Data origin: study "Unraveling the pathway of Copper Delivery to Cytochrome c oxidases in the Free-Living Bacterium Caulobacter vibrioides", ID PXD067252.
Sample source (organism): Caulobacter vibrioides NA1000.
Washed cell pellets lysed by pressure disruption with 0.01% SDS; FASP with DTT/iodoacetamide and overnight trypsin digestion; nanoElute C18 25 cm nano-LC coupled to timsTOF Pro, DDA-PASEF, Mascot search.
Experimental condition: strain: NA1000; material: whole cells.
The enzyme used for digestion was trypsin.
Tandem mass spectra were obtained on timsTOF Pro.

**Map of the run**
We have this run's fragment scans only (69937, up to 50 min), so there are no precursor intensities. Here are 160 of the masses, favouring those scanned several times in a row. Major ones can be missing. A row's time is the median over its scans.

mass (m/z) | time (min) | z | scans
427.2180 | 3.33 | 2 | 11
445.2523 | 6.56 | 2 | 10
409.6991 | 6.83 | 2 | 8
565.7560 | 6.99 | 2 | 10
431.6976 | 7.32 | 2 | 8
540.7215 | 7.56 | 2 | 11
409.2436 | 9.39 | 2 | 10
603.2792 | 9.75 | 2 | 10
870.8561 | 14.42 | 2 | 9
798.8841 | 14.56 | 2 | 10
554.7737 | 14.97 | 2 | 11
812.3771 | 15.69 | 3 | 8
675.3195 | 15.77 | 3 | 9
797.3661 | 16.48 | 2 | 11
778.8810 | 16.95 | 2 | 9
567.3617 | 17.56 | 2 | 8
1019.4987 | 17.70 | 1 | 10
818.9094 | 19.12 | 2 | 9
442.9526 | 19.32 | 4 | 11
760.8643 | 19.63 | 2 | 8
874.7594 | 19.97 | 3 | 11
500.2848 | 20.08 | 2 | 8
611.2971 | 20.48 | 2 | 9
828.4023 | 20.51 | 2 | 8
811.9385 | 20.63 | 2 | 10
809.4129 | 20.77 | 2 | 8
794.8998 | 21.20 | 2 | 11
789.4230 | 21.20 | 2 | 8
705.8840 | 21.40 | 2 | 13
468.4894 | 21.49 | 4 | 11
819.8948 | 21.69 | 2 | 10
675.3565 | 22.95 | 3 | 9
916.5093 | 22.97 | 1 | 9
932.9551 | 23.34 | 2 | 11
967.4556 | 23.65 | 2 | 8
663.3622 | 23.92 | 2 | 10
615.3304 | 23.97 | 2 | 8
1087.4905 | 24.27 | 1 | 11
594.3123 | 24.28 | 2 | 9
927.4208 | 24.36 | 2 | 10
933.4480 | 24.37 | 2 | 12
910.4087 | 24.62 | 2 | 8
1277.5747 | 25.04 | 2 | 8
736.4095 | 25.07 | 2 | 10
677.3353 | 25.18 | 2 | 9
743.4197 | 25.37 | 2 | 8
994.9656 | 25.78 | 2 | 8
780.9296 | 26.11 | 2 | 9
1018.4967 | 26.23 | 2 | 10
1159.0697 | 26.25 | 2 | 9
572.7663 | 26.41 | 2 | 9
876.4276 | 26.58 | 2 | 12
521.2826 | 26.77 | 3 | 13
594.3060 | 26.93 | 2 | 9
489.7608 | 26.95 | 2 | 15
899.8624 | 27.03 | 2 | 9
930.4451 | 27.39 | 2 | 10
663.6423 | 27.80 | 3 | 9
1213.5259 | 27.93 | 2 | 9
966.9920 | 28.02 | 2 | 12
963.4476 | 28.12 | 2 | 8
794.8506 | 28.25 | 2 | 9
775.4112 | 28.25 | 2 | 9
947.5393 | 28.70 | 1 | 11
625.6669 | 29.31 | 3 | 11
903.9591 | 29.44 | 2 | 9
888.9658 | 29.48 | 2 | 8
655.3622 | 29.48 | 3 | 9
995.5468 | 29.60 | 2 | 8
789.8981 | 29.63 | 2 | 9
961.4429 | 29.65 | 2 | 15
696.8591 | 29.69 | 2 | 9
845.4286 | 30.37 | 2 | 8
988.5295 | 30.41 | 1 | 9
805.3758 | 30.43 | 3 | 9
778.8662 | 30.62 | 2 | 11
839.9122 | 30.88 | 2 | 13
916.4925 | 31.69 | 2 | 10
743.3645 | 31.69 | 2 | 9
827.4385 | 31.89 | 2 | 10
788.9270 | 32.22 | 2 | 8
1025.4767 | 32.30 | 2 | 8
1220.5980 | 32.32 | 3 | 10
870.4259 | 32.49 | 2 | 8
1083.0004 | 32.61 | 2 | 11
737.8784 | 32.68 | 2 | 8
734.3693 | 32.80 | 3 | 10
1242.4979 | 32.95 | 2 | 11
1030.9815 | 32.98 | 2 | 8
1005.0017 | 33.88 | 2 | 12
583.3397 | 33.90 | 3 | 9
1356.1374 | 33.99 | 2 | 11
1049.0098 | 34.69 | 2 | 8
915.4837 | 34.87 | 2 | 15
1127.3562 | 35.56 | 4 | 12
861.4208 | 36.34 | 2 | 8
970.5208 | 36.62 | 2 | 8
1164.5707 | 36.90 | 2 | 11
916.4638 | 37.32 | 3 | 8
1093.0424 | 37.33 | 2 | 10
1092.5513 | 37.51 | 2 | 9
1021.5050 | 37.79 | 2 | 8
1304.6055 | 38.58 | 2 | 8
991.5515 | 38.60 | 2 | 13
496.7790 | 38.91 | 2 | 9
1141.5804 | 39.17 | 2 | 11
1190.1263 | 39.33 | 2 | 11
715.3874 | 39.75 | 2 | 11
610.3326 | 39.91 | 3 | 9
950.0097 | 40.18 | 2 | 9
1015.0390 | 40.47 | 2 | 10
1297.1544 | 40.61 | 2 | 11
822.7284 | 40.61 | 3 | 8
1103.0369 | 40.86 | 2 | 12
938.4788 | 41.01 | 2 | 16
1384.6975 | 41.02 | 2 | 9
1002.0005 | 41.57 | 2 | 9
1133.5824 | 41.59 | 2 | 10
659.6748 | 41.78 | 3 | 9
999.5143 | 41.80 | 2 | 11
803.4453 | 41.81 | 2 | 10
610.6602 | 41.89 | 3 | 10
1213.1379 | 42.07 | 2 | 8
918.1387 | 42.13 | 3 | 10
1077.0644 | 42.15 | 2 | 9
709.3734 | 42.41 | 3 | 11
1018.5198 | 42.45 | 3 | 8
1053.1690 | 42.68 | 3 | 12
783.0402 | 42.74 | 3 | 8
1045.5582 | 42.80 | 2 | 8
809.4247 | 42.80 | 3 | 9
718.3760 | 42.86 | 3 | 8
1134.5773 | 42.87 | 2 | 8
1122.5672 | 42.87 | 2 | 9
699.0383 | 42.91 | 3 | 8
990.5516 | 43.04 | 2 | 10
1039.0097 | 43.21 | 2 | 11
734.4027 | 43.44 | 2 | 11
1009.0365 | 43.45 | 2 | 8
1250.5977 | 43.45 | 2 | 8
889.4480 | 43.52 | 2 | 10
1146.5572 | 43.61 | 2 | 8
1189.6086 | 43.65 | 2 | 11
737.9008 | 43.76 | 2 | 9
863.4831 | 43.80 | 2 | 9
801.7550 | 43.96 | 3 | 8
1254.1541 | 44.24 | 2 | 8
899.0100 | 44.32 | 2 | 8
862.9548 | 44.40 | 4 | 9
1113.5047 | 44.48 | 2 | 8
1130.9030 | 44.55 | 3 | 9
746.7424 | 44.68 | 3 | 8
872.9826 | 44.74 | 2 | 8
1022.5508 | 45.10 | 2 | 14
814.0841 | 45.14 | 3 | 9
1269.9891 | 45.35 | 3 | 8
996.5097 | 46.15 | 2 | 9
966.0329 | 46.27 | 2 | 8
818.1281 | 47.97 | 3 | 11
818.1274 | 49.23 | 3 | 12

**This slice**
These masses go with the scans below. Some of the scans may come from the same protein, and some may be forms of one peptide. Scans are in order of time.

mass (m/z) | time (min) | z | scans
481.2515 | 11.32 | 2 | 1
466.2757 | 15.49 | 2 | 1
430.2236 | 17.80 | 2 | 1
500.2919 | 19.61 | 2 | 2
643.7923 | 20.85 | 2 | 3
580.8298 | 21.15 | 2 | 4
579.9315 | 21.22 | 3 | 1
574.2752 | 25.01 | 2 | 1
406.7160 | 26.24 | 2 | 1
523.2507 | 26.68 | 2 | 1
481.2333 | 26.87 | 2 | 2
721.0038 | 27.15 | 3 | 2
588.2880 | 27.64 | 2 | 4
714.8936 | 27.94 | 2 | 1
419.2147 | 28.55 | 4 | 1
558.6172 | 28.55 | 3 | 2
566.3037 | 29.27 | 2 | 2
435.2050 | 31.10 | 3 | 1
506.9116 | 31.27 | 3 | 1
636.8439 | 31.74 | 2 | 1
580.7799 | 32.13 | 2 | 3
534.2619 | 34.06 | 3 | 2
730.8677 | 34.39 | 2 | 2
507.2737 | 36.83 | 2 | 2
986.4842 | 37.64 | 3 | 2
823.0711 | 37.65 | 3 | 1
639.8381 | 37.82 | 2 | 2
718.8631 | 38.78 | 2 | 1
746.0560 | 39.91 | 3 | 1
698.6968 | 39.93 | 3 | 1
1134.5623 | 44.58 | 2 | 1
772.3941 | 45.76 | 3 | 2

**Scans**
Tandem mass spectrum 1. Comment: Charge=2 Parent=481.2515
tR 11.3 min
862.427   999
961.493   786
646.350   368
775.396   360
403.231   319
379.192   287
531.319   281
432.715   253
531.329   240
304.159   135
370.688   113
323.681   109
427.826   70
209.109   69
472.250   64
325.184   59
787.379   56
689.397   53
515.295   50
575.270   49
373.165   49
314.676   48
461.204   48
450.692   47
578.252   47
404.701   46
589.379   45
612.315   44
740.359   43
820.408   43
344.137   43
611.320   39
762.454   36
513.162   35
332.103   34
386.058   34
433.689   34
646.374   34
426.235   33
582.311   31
Ions assigned: 304.159: y2; 314.676: y5-18^2; 323.681: y5^2; 379.192: y6-18^2; 403.231: y3; 472.250: p-18^2; 531.329: y4; 646.350: y5; 775.396: y6; 787.379: b7; 862.427: y7; 961.493: p
Possible sequences:
- VSEDKVER (99%)

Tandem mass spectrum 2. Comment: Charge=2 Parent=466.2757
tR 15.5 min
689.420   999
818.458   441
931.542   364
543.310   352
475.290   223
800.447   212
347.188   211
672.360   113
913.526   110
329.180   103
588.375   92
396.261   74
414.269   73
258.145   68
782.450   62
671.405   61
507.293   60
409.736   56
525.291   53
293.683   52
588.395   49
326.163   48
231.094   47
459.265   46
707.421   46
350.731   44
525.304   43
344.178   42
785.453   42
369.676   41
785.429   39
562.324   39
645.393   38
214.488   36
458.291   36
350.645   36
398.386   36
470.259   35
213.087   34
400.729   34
Ions assigned: 258.145: y2-18; 329.180: y3-18; 344.178: b3; 347.188: y3; 400.729: y7-18^2; 409.736: y7^2; 414.269: TLKA internal; 475.290: y4; 588.375: y5; 671.405: y6-18; 689.420: y6; 785.429: b7; 800.447: y7-18; 818.458: y7; 931.542: p
Possible sequences:
- IETLKAEK (99%)

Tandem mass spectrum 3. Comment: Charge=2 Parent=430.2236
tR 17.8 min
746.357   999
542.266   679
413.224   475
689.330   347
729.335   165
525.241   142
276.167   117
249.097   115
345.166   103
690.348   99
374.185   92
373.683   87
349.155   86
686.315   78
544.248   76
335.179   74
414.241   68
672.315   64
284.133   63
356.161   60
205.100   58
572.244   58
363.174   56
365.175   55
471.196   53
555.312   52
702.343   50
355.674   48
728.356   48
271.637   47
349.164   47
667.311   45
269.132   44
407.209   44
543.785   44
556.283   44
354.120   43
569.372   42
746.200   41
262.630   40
Ions assigned: 262.630: y4-18^2; 271.637: y4^2; 276.167: y2; 345.166: y5^2; 373.683: y6^2; 413.224: y3; 471.196: GFEH internal; 525.241: y4-17; 542.266: y4; 667.311: b6-18; 672.315: y5-17; 689.330: y5; 729.335: y6-17; 746.357: y6
Possible sequences:
- LGFEHTR (99%)

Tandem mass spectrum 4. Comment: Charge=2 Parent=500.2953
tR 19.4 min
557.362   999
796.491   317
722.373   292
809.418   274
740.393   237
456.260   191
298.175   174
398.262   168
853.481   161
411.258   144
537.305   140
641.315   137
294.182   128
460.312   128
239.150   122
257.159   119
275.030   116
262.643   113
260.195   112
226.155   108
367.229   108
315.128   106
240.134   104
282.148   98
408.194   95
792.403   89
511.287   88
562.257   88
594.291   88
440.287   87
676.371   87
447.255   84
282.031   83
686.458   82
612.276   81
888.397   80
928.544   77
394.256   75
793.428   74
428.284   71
Ions assigned: 226.155: KP internal; 257.159: QK internal; 260.195: y2; 298.175: PTV internal; 315.128: b3; 398.262: y7-18^2; 411.258: PTVL internal; 456.260: y8-17^2; 460.312: y4; 557.362: y5; 641.315: b6; 722.373: b7-18; 740.393: b7; 796.491: y7-17; 853.481: b8; 928.544: y8
Possible sequences:
- ADQKPTVLK (99%)

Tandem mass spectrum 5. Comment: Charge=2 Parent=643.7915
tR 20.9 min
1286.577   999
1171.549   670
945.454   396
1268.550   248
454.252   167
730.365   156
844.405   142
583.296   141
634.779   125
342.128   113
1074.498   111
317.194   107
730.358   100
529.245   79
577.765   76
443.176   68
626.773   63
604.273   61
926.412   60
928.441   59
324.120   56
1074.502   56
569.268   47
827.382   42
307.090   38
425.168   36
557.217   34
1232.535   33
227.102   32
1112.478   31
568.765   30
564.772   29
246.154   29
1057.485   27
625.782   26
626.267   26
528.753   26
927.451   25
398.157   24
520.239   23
Ions assigned: 227.102: PE internal; 246.154: y2; 317.194: y3; 324.120: b3-18; 342.128: b3; 425.168: b4-18; 443.176: b4; 454.252: y4; 528.753: y9-18^2; 529.245: y9-17^2; 557.217: b5; 577.765: y10-17^2; 583.296: y5; 634.779: p-18^2; 730.365: y6; 827.382: y7-17; 844.405: y7; 927.451: y8-18; 928.441: y8-17; 945.454: y8; 1057.485: y9-17; 1074.498: y9; 1112.478: b10; 1171.549: y10; 1286.577: p
Possible sequences:
- DPETNFEHAAR (99%)

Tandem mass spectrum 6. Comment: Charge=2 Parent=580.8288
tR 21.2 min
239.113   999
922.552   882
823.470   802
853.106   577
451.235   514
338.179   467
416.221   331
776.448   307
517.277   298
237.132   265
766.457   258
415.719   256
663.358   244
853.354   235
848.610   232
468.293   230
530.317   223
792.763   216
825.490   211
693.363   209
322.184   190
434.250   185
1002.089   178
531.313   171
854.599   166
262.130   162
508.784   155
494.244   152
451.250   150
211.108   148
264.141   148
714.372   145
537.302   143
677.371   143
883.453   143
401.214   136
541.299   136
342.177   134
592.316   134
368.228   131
Ions assigned: 237.132: HV internal; 239.113: b2; 338.179: b3; 415.719: b8^2; 451.235: b9^2; 468.293: y4; 693.363: b7; 766.457: y7; 823.470: y8; 883.453: b9-18; 922.552: y9
Possible sequences:
- THVGNLAHALK (99%)

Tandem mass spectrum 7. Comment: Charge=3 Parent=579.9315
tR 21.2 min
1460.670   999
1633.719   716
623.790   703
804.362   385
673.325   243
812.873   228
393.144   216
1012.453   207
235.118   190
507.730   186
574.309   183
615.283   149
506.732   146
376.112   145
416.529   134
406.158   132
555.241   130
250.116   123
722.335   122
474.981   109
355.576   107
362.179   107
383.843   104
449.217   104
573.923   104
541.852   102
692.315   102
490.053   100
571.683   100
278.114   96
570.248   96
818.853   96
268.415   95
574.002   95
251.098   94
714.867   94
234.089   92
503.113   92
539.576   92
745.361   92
Ions assigned: 250.116: a2; 278.114: b2; 376.112: b3-17; 393.144: b3; 449.217: y12^3; 573.923: p-18^3; 673.325: y12^2; 722.335: y13-17^2; 1460.670: y13
Possible sequences:
- NYDIMNDLM[+15.9949]SGGVHR (40%)
- NYDIM[+15.9949]NDLMSGGVHR (20%)
- none of these (40%)
Too few site-determining ions to place the modification firmly.

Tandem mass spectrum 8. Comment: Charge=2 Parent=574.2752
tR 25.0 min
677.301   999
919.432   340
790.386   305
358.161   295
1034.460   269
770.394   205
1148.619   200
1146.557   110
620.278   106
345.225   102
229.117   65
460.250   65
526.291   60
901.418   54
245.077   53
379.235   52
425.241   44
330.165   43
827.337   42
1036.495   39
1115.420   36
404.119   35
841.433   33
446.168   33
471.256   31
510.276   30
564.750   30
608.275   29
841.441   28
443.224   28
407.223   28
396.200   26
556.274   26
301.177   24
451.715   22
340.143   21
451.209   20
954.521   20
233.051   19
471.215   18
Ions assigned: 229.117: b2; 245.077: DE internal; 330.165: a3; 345.225: y3; 358.161: b3; 443.224: y4-17; 446.168: LGC[+57.0215]D internal; 451.209: y8-18^2; 451.715: y8-18^2 iso1; 460.250: y4; 620.278: y5; 677.301: y6; 790.386: y7; 901.418: y8-18; 919.432: y8; 1034.460: y9
Possible sequences:
- IDELGC[+57.0215]DAVR (99%)

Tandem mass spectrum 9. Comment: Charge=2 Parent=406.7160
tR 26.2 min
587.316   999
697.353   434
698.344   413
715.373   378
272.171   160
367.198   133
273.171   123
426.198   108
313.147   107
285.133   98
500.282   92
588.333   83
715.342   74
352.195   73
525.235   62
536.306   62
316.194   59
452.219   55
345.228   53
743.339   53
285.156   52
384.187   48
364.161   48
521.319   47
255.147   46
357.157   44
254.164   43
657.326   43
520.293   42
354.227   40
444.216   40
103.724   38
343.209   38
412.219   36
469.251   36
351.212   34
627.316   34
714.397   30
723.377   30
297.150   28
Ions assigned: 255.147: y2-17; 272.171: y2; 285.156: a3; 313.147: b3; 384.187: y3-17; 412.219: b4; 500.282: y4; 587.316: y5; 698.344: y6-17; 715.373: y6
Possible sequences:
- PQSVEPR (98%)

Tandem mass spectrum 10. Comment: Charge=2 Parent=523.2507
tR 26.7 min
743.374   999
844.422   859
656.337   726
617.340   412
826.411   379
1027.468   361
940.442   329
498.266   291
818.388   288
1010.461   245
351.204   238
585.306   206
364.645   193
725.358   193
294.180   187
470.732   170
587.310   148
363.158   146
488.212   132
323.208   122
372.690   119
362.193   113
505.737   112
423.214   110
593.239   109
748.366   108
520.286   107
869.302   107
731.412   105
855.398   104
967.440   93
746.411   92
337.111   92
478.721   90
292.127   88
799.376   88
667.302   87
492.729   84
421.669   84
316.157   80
Ions assigned: 292.127: SFG internal; 294.180: y2; 351.204: y3; 470.732: y9-18^2; 498.266: y4; 585.306: y5; 656.337: y6; 725.358: y7-18; 743.374: y7; 826.411: y8-18; 844.422: y8; 940.442: y9-18
Possible sequences:
- SNTSASFGFK (99%)

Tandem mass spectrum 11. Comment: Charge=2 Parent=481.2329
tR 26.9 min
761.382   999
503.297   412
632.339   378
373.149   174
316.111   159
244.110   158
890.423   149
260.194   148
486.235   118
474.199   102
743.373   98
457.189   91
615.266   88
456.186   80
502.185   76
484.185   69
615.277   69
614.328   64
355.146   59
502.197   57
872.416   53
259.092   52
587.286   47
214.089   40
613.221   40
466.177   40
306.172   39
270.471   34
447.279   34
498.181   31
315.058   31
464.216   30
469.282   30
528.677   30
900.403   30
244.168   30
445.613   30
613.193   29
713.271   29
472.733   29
Ions assigned: 244.110: GW internal; 259.092: EE internal; 260.194: y2; 316.111: EEG internal; 373.149: EGW internal; 486.235: EGWL internal; 498.181: b5-18; 503.297: y4; 614.328: y5-18; 632.339: y5; 743.373: y6-18; 761.382: y6; 872.416: y7-18; 890.423: y7
Possible sequences:
- AEEEGWLK (99%)

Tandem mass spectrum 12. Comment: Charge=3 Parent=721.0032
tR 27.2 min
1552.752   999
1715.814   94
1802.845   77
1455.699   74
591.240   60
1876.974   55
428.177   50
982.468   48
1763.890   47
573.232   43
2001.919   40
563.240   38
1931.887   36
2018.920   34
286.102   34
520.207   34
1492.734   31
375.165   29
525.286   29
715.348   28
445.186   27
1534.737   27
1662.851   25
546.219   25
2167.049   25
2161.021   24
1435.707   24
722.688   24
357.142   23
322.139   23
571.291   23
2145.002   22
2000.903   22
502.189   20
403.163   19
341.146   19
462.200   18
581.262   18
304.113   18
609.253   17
Ions assigned: 286.102: SES-18 internal; 304.113: SES internal; 341.146: b4-18; 375.165: PYN internal; 428.177: b5-18; 525.286: y5; 571.291: PPYNV internal; 591.240: b6-18; 609.253: b6; 982.468: y9; 1455.699: y13; 1534.737: y14-18; 1552.752: y14; 1715.814: y15; 1802.845: y16; 1931.887: y17; 2000.903: y18-18; 2001.919: y18-18 iso1; 2018.920: y18
Possible sequences:
- AASESYPPYNVEQAEHGGVR (90%)

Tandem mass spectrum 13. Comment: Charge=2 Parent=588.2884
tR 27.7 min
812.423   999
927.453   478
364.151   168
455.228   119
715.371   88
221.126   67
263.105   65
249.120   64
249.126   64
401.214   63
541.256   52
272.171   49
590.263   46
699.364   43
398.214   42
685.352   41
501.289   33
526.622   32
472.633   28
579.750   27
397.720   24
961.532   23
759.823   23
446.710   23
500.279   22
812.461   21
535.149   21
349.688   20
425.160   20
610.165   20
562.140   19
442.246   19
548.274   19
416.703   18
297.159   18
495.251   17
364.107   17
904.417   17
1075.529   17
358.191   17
Compared with scan 9, this peptide measures about 363.14 Da heavier. Shared peaks include scan 9's y2, y4 and y6.
Ions assigned: 221.126: a2; 249.126: b2; 263.105: FD internal; 272.171: y2; 358.191: y6^2; 364.151: b3; 401.214: y3; 455.228: y8-18^2; 500.279: y4; 715.371: y6; 812.423: y7; 904.417: b8; 927.453: y8
Possible sequences:
- TFDPQSVEPR (99%)

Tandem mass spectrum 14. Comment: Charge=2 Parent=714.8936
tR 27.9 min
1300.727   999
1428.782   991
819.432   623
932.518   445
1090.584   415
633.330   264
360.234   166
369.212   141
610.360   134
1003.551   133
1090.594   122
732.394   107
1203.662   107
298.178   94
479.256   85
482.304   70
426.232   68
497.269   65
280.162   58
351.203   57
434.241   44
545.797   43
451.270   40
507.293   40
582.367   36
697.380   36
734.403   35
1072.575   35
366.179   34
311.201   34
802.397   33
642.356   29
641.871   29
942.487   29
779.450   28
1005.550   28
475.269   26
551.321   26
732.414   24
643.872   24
Ions assigned: 298.178: PIS internal; 360.234: y3; 369.212: APIS internal; 426.232: b5; 475.269: y4; 479.256: b6-18; 497.269: b6; 545.797: y11^2; 610.360: b7; 633.330: y6; 641.871: y13-18^2; 642.356: y13-17^2; 697.380: b8; 732.394: y7; 802.397: y8-17; 819.432: y8; 932.518: y9; 1003.551: y10; 1072.575: y11-18; 1090.584: y11; 1203.662: y12; 1300.727: y13; 1428.782: p
Possible sequences:
- GAPISALSVSADGKR (99%)

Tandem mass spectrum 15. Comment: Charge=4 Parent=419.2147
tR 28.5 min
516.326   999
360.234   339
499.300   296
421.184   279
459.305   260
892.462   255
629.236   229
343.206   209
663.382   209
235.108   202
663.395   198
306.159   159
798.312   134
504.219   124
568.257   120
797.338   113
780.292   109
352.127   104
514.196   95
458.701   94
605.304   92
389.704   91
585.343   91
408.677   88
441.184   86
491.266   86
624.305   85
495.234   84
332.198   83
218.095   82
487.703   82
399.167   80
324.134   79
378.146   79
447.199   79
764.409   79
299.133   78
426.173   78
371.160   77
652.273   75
Ions assigned: 332.198: y6^2; 343.206: y3-17; 360.234: y3; 421.184: PAHD internal; 459.305: y4; 499.300: y5-17; 516.326: y5; 663.395: y6; 892.462: y8
Possible sequences:
- ITPAHDFNDFGVGKR (90%)

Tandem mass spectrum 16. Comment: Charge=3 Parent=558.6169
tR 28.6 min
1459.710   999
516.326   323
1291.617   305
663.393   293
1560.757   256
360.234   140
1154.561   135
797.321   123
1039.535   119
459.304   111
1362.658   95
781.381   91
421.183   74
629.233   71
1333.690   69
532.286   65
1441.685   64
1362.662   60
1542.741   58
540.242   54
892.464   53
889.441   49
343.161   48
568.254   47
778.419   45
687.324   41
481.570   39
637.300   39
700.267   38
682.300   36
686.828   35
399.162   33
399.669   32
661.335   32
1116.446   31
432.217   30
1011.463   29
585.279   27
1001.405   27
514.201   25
The same neutral mass as scan 15, in a different charge state and at about the same time. Recurring here: that scan's y3, y4, y5, y6 and y8.
Ions assigned: 360.234: y3; 421.183: PAHD internal; 459.304: y4; 514.201: HDFN internal; 516.326: y5; 568.254: PAHDF internal; 663.393: y6; 778.419: y7; 892.464: y8; 1011.463: b9; 1039.535: y9; 1154.561: y10; 1291.617: y11; 1362.658: y12; 1459.710: y13; 1542.741: y14-18; 1560.757: y14
Possible sequences:
- ITPAHDFNDFGVGKR (99%)
Probably co-isolated: LNDLEPPYR, 2+, precursor 558.79. Ions: 343.161: b3; 532.286: y4; 661.335: y5; 889.441: y7

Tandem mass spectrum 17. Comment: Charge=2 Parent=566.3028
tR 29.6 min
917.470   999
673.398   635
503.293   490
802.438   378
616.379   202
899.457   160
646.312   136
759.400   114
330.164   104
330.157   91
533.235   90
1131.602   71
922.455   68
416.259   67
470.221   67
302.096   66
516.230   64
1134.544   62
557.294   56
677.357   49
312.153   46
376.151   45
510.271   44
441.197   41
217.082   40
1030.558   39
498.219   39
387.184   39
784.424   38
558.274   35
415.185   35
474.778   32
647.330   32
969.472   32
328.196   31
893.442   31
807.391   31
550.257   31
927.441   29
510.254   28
Ions assigned: 302.096: DEG internal; 312.153: b3-18; 328.196: y3-17; 330.164: b3; 415.185: LDEG internal; 416.259: y4; 441.197: b4-18; 498.219: b5-18; 503.293: y5; 516.230: b5; 557.294: p-18^2; 616.379: y6; 673.398: y7; 784.424: y8-18; 802.438: y8; 899.457: y9-18; 917.470: y9; 1030.558: y10; 1131.602: p
Possible sequences:
- TLDEGLSAAVR (99%)

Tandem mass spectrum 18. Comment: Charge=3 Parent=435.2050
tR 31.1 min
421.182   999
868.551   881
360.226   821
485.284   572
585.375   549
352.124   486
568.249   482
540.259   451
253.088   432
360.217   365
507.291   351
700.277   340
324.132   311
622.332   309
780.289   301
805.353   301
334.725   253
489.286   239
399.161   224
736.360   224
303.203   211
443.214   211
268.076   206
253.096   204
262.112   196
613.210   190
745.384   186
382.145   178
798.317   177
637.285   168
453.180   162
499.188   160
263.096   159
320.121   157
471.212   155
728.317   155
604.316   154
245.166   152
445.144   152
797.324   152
Ions assigned: 303.203: y3; 320.121: DFG internal; 324.132: AHD internal; 360.226: y4; 399.161: b7^2; 421.182: b4; 507.291: y5; 540.259: a5; 568.249: b5; 604.316: y6-18; 622.332: y6; 736.360: y7; 780.289: b7-17; 797.324: b7
Possible sequences:
- PAHDFNDFGVGK (99%)

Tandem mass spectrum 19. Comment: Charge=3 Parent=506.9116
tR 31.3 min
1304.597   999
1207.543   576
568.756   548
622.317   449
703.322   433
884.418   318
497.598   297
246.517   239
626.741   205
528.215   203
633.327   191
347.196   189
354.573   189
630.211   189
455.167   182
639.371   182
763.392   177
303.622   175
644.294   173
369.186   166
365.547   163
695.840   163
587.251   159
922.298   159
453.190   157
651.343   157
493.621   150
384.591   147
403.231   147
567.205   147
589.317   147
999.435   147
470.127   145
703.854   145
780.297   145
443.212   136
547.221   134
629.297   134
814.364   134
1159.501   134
Against scan 16, the neutral mass is about 155.12 Da lighter. Moved by the same mass: that scan's y9 to 884.418 (y8 here), y10 to 999.435 (y9 here), y12 to 1207.543 (y11 here), y13 to 1304.597 (y12 here).
Ions assigned: 568.756: y10^2; 622.317: y6; 644.294: y12-17^2; 703.322: y13^2; 884.418: y8; 999.435: y9; 1159.501: b10; 1207.543: y11; 1304.597: y12
Possible sequences:
- ITPAHDFN[+0.9840]DFGVGK (98%)

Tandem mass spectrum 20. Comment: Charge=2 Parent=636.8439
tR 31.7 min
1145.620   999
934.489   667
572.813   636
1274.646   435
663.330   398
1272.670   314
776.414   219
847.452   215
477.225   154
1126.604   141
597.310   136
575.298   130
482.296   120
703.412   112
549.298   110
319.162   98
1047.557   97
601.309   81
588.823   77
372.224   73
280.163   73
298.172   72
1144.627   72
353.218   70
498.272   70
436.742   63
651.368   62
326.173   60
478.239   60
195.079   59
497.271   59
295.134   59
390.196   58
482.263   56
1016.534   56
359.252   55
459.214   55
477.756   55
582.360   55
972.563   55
Relative to scan 14, the neutral mass is about 156.10 Da lighter. Shared peaks include that scan's b6. Shifted by that mass: scan 14's y4 to 319.162 (y3 here), y6 to 477.225 (y5 here), y8 to 663.330 (y7 here), y9 to 776.414 (y8 here), y10 to 847.452 (y9 here).
Ions assigned: 319.162: y3; 390.196: y4; 459.214: y5-18; 477.225: y5; 482.296: PISAL internal; 497.271: b6; 572.813: y12^2; 663.330: y7; 776.414: y8; 847.452: y9; 934.489: y10; 1047.557: y11; 1126.604: y12-18; 1144.627: y12; 1272.670: p
Possible sequences:
- GAPISALSVSADGK (99%)

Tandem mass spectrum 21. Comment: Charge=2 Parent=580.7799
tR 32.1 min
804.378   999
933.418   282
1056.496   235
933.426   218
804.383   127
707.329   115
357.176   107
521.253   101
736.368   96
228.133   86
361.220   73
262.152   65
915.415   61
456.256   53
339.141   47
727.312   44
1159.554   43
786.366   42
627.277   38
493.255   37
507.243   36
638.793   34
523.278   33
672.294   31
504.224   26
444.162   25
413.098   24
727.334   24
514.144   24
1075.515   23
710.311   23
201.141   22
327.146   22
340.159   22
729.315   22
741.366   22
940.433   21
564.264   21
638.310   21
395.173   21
Ions assigned: 228.133: b2; 262.152: y2; 357.176: b3; 361.220: y3; 504.224: y4-17; 521.253: y4; 707.329: y5; 786.366: y6-18; 804.383: y6; 915.415: y7-18; 933.426: y7
Possible sequences:
- NIEPWC[+57.0215]VSR (99%)

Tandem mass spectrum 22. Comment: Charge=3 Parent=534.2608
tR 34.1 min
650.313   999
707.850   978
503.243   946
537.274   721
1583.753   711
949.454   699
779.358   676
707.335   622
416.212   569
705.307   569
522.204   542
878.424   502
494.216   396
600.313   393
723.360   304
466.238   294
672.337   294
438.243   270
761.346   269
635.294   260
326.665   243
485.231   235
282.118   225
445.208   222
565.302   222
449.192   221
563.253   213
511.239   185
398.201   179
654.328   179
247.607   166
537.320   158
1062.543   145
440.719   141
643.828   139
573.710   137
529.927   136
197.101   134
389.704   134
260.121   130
Ions assigned: 282.118: GSH internal; 326.665: b6^2; 398.201: y4-18; 416.212: y4; 466.238: y9-18^2; 485.231: y5-18; 503.243: y5; 600.313: y11^2; 643.828: y12^2; 650.313: y6; 672.337: y13^2; 707.850: y14^2; 723.360: b7; 761.346: y7-18; 779.358: y7; 878.424: y8; 949.454: y9; 1062.543: y10
Possible sequences:
- WAGSHIAVEFSPDGK (99%)

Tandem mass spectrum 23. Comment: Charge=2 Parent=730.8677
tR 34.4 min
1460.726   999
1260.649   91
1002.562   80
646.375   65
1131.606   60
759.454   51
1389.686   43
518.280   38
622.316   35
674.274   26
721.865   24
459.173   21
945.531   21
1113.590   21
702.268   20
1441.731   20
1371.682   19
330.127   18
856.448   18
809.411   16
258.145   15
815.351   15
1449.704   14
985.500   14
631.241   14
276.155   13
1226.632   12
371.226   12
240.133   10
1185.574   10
Relative to scan 11, this peptide measures about 499.27 Da heavier. Moved by the same mass: that scan's y2 to 759.454 (y6 here), y4 to 1002.562 (y8 here), y5 to 1131.606 (y9 here), y6 to 1260.649 (y10 here), y7 to 1389.686 (y11 here).
Ions assigned: 258.145: y2-18; 276.155: y2; 330.127: b3; 371.226: y3-18; 459.173: b4; 518.280: y4; 622.316: y10-17^2; 646.375: y5; 674.274: a6; 702.268: b6; 721.865: p-18^2; 759.454: y6; 815.351: b7; 945.531: y7; 1002.562: y8; 1113.590: y9-18; 1131.606: y9; 1185.574: b10; 1260.649: y10; 1371.682: y11-18; 1389.686: y11; 1460.726: p
Possible sequences:
- AEEEGWLKEIEK (99%)

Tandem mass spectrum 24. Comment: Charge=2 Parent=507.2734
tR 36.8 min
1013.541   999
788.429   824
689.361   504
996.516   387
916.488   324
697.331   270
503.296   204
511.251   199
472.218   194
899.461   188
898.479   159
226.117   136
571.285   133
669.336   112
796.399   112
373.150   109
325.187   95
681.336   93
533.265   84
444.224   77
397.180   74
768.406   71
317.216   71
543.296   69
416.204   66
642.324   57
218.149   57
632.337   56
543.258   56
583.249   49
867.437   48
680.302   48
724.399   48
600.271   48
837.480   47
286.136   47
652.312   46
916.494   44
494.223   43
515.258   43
Ions assigned: 218.149: y2; 226.117: b2; 317.216: y3; 325.187: b3; 373.150: GEW internal; 472.218: VGEW internal; 494.223: b5-17; 503.296: y4; 511.251: b5; 632.337: y5; 669.336: a6; 680.302: b6-17; 689.361: y6; 697.331: b6; 768.406: a7; 788.429: y7; 796.399: b7; 867.437: b8; 898.479: y8-18; 899.461: y8-17; 916.488: y8; 1013.541: p
Possible sequences:
- PQVGEWVAK (99%)

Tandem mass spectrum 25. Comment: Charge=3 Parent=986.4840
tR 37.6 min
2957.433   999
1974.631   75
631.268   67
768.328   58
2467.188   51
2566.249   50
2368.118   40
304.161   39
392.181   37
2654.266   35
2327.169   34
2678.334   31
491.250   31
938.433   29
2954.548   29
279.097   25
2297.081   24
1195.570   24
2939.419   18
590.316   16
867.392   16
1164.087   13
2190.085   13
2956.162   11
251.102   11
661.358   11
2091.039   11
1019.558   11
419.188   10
Ions assigned: 251.102: a2; 279.097: b2; 304.161: y2; 392.181: b3; 419.188: y3; 491.250: b4; 590.316: b5; 631.268: y5; 661.358: b6; 768.328: y6; 867.392: y7; 938.433: y8; 1019.558: b9; 1164.087: b22^2; 1195.570: y11; 2091.039: b20; 2297.081: y21; 2327.169: b22; 2368.118: y22; 2467.188: y23; 2566.249: y24; 2654.266: b25; 2957.433: p
Possible sequences:
- DYIVVATTRPETMLGDTGVAVHPDDER (99%)

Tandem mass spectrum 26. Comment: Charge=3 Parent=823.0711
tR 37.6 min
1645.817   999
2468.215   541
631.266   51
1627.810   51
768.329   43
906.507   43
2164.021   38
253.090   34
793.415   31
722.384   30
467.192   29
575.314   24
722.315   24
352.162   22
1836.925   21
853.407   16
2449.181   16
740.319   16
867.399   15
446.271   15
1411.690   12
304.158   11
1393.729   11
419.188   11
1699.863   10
Compared with scan 25, the neutral mass is about 490.24 Da lighter. The peaks in common include that scan's y2, y3, y5, y6 and y7. Moved by the same mass: that scan's b22 to 1836.925 (b18 here), b25 to 2164.021 (b21 here).
Ions assigned: 304.158: y2; 419.188: y3; 631.266: y5; 768.329: y6; 867.399: y7; 1699.863: b17; 1836.925: b18; 2164.021: b21
Possible sequences:
- VATTRPETMLGDTGVAVHPDDER (60%)
- none of these (40%)

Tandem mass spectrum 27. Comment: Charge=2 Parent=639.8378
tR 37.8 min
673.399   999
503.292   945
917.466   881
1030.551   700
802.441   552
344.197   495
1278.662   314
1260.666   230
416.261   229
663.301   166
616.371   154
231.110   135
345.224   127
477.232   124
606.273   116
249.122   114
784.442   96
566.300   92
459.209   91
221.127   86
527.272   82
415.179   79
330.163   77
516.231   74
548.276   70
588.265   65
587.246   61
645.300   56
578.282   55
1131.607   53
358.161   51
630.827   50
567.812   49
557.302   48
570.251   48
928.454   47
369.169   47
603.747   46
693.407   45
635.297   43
Against scan 17, the neutral mass is about 147.07 Da heavier. Recurring here: scan 17's y4, y5, y6, y7, y8, y9 and y10. Moved by the same mass: that scan's b3 to 477.232 (b4 here), b5 to 663.301 (b6 here).
Ions assigned: 221.127: a2; 231.110: b2-18; 249.122: b2; 330.163: TLD internal; 344.197: b3-18; 345.224: y3; 358.161: LDE internal; 415.179: LDEG internal; 416.261: y4; 459.209: TLDE internal; 477.232: b4; 503.292: y5; 557.302: y11-18^2; 566.300: y11^2; 578.282: a5; 588.265: b5-18; 606.273: b5; 616.371: y6; 630.827: p-18^2; 635.297: a6; 663.301: b6; 673.399: y7; 802.441: y8; 917.466: y9; 1030.551: y10; 1131.607: y11; 1278.662: p
Possible sequences:
- FTLDEGLSAAVR (99%)

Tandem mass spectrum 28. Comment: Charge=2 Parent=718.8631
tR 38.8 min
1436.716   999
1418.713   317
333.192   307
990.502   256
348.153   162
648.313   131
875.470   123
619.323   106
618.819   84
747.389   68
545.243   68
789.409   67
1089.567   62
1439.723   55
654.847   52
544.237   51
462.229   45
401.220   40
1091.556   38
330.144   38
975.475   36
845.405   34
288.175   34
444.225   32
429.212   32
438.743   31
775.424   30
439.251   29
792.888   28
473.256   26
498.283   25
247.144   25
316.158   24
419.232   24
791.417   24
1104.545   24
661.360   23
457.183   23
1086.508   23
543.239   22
Ions assigned: 247.144: FV internal; 316.158: y2-17; 330.144: b3-18; 333.192: y2; 348.153: b3; 429.212: b4-18; 444.225: y3-18; 462.229: y3; 544.237: b5-18; 618.819: y9^2; 619.323: y9^2 iso1; 648.313: y4; 747.389: y5; 789.409: b7; 875.470: y6; 975.475: b8; 990.502: y7; 1086.508: b9-18; 1089.567: y8; 1104.545: b9; 1436.716: p
Possible sequences:
- EAFVDKVWEWK (99%)

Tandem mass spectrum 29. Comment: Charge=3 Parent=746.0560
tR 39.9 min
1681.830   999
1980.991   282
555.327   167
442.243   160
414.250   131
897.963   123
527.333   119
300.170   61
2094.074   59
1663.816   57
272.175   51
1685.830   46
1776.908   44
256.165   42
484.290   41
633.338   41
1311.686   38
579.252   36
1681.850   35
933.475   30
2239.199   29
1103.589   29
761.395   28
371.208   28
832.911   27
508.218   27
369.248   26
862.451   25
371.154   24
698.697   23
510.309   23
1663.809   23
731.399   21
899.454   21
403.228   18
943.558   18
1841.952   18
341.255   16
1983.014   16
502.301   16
Ions assigned: 256.165: b3; 272.175: LW-28 internal; 300.170: LW internal; 371.154: PGTD internal; 371.208: ALW internal; 403.228: y3; 414.250: a4; 442.243: b4; 484.290: y4-18; 502.301: y4; 510.309: LWLP internal; 527.333: a5; 555.327: b5; 579.252: PGTDHA internal; 633.338: y5; 698.697: y19^3; 761.395: y6; 832.911: y16-17^2; 862.451: y7; 897.963: y17^2; 933.475: y8; 1103.589: y10; 1311.686: y12; 1663.816: y16-18; 1681.830: y16; 1776.908: y17-18; 1980.991: y18; 2094.074: y19
Possible sequences:
- AALWLPGTDHAGIATQMVVER (99%)

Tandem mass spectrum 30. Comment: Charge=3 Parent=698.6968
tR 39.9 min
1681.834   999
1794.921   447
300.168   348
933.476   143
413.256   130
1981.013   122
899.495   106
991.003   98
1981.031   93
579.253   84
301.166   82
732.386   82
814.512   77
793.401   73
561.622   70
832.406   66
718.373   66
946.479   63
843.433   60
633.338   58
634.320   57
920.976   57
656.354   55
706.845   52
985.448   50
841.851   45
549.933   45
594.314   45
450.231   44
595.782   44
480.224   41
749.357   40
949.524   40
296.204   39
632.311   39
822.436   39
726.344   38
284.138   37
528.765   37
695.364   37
Against scan 29, the neutral mass is about 142.08 Da lighter. Shared peaks include scan 29's y5, y8, y16 and y18. Moved by the same mass: scan 29's b4 to 300.168 (b2 here), b5 to 413.256 (b3 here).
Ions assigned: 300.168: b2; 413.256: b3; 579.253: PGTDHA internal; 633.338: y5; 656.354: y12^2; 832.406: y16-18^2; 933.476: y8; 991.003: y18^2; 1681.834: y16; 1794.921: y17; 1981.013: y18
Possible sequences:
- LWLPGTDHAGIATQMVVER (90%)

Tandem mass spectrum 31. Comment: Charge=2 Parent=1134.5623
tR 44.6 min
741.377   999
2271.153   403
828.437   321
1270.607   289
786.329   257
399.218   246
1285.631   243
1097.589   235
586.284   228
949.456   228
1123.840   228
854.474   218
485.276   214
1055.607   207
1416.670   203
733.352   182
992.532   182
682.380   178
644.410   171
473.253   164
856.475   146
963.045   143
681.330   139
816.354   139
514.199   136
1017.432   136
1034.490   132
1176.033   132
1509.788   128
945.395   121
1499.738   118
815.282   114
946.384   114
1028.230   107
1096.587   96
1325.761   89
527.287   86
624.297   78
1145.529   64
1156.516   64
Ions assigned: 741.377: y7; 816.354: b8; 854.474: y8; 945.395: b9; 949.456: y19^2; 1096.587: y10; 1285.631: b13; 1509.788: y15
Possible sequences:
- LAWGDESGEAGVLEIPDLSGPR (90%)

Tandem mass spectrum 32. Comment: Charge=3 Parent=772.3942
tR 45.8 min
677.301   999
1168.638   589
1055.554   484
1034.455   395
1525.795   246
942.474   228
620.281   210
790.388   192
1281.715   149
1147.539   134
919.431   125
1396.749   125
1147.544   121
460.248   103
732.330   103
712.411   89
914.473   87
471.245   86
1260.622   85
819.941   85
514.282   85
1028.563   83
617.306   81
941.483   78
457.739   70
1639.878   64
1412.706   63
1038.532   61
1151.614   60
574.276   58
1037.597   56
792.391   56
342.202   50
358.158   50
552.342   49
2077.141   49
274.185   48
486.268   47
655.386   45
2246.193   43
Against scan 8, the neutral mass is about 1167.62 Da heavier. Recurring here: that scan's y4, y5, y6, y7, y8 and y9. Moved by the same mass: that scan's b2 to 1396.749 (b13 here), b3 to 1525.795 (b14 here).
Ions assigned: 274.185: y2; 342.202: LID internal; 358.158: b7-17^2; 460.248: y4; 471.245: LIDE internal; 486.268: b5; 574.276: y10^2; 617.306: b6; 620.281: y5; 677.301: y6; 732.330: b7; 790.388: y7; 819.941: b15^2; 914.473: a9; 919.431: y8; 942.474: b9; 1034.455: y9; 1038.532: b10-17; 1055.554: b10; 1147.539: y10; 1151.614: b11-17; 1168.638: b11; 1260.622: y11; 1281.715: b12; 1396.749: b13; 1525.795: b14
Possible sequences:
- SKGNVMDPLILIDELGC[+57.0215]DAVR (99%)

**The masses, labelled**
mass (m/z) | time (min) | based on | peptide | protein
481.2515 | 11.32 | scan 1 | VSEDKVER | NAD(P)H:FMN oxidoreductase family protein (A0A0H3C7J6)
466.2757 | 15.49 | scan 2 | IETLKAEK | Vegetatible incompatibility protein HET-E-1 (A0A0H3C517)
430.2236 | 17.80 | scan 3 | LGFEHTR | Small heat shock protein (A0A0H3CE27)
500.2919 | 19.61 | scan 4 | ADQKPTVLK | Vegetatible incompatibility protein HET-E-1 (A0A0H3C517)
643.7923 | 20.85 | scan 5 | DPETNFEHAAR | NAD(P)H:FMN oxidoreductase family protein (A0A0H3C7J6)
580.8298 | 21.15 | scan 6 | THVGNLAHALK | histidine kinase (A0A0H3CAV5)
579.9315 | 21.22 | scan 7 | NYDIMNDLM[+15.9949]SGGVHR (only a guess) | ubiE, if the peptide is right
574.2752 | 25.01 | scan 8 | IDELGC[+57.0215]DAVR | valS
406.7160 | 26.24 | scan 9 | PQSVEPR | valS
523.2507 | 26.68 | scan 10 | SNTSASFGFK | ubiE
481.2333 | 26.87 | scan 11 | AEEEGWLK | valS
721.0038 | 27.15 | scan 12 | AASESYPPYNVEQAEHGGVR | Small heat shock protein (A0A0H3CE27)
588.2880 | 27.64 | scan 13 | TFDPQSVEPR | valS
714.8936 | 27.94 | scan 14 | GAPISALSVSADGKR | Vegetatible incompatibility protein HET-E-1 (A0A0H3C517)
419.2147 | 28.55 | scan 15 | ITPAHDFNDFGVGKR | valS
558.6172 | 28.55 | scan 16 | ITPAHDFNDFGVGKR | valS
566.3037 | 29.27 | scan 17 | TLDEGLSAAVR | valS
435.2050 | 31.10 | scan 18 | PAHDFNDFGVGK | valS
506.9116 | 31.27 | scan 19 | ITPAHDFN[+0.9840]DFGVGK | valS
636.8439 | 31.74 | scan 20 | GAPISALSVSADGK | Vegetatible incompatibility protein HET-E-1 (A0A0H3C517)
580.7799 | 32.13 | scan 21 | NIEPWC[+57.0215]VSR | valS
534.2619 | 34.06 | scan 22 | WAGSHIAVEFSPDGK | Vegetatible incompatibility protein HET-E-1 (A0A0H3C517)
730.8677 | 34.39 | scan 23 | AEEEGWLKEIEK | valS
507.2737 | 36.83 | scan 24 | PQVGEWVAK | ubiE
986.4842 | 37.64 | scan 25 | DYIVVATTRPETMLGDTGVAVHPDDER | valS
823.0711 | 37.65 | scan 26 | VATTRPETMLGDTGVAVHPDDER (uncertain) | valS, if the peptide is right
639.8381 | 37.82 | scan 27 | FTLDEGLSAAVR | valS
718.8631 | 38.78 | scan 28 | EAFVDKVWEWK | valS
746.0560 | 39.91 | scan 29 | AALWLPGTDHAGIATQMVVER | valS
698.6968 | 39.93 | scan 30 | LWLPGTDHAGIATQMVVER | valS
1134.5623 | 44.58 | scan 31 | LAWGDESGEAGVLEIPDLSGPR | Vegetatible incompatibility protein HET-E-1 (A0A0H3C517)
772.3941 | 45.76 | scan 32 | SKGNVMDPLILIDELGC[+57.0215]DAVR | valS

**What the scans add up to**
- Scans 1 and 5: 2 peptides of NAD(P)H:FMN oxidoreductase family protein (CCNA_01516, A0A0H3C7J6). These scans cover residues 21-28 and 122-132 of its 210 residues.
- Scans 2, 4, 14, 20, 22 and 31: 6 peptides of Vegetatible incompatibility protein HET-E-1 (CCNA_00326, A0A0H3C517). These scans cover residues 163-186 and 295-339 of its 343 residues.
- Scans 3 and 12: 2 peptides of Small heat shock protein (CCNA_03706, A0A0H3CE27). These scans cover residues 13-19 and 28-47 of its 142 residues.
- Scans 8, 9, 11, 13, 15, 16, 17, 18, 19, 21, 23, 25, 27, 28, 29, 30 and 32: 16 peptides of Valine--tRNA ligase (valS, Q9A8N3). These scans cover residues 5-14, 73-93, 109-119, 144-155, 230-256, 293-307, 346-357, 417-425 and 552-572 of its 906 residues. Scan 26 may belong here too.
- Scans 10 and 24: 2 peptides of Ubiquinone/menaquinone biosynthesis C-methyltransferase UbiE (ubiE, B8GVY5). These scans cover residues 2-11 and 193-201 of its 252 residues. Scan 7 may belong here too.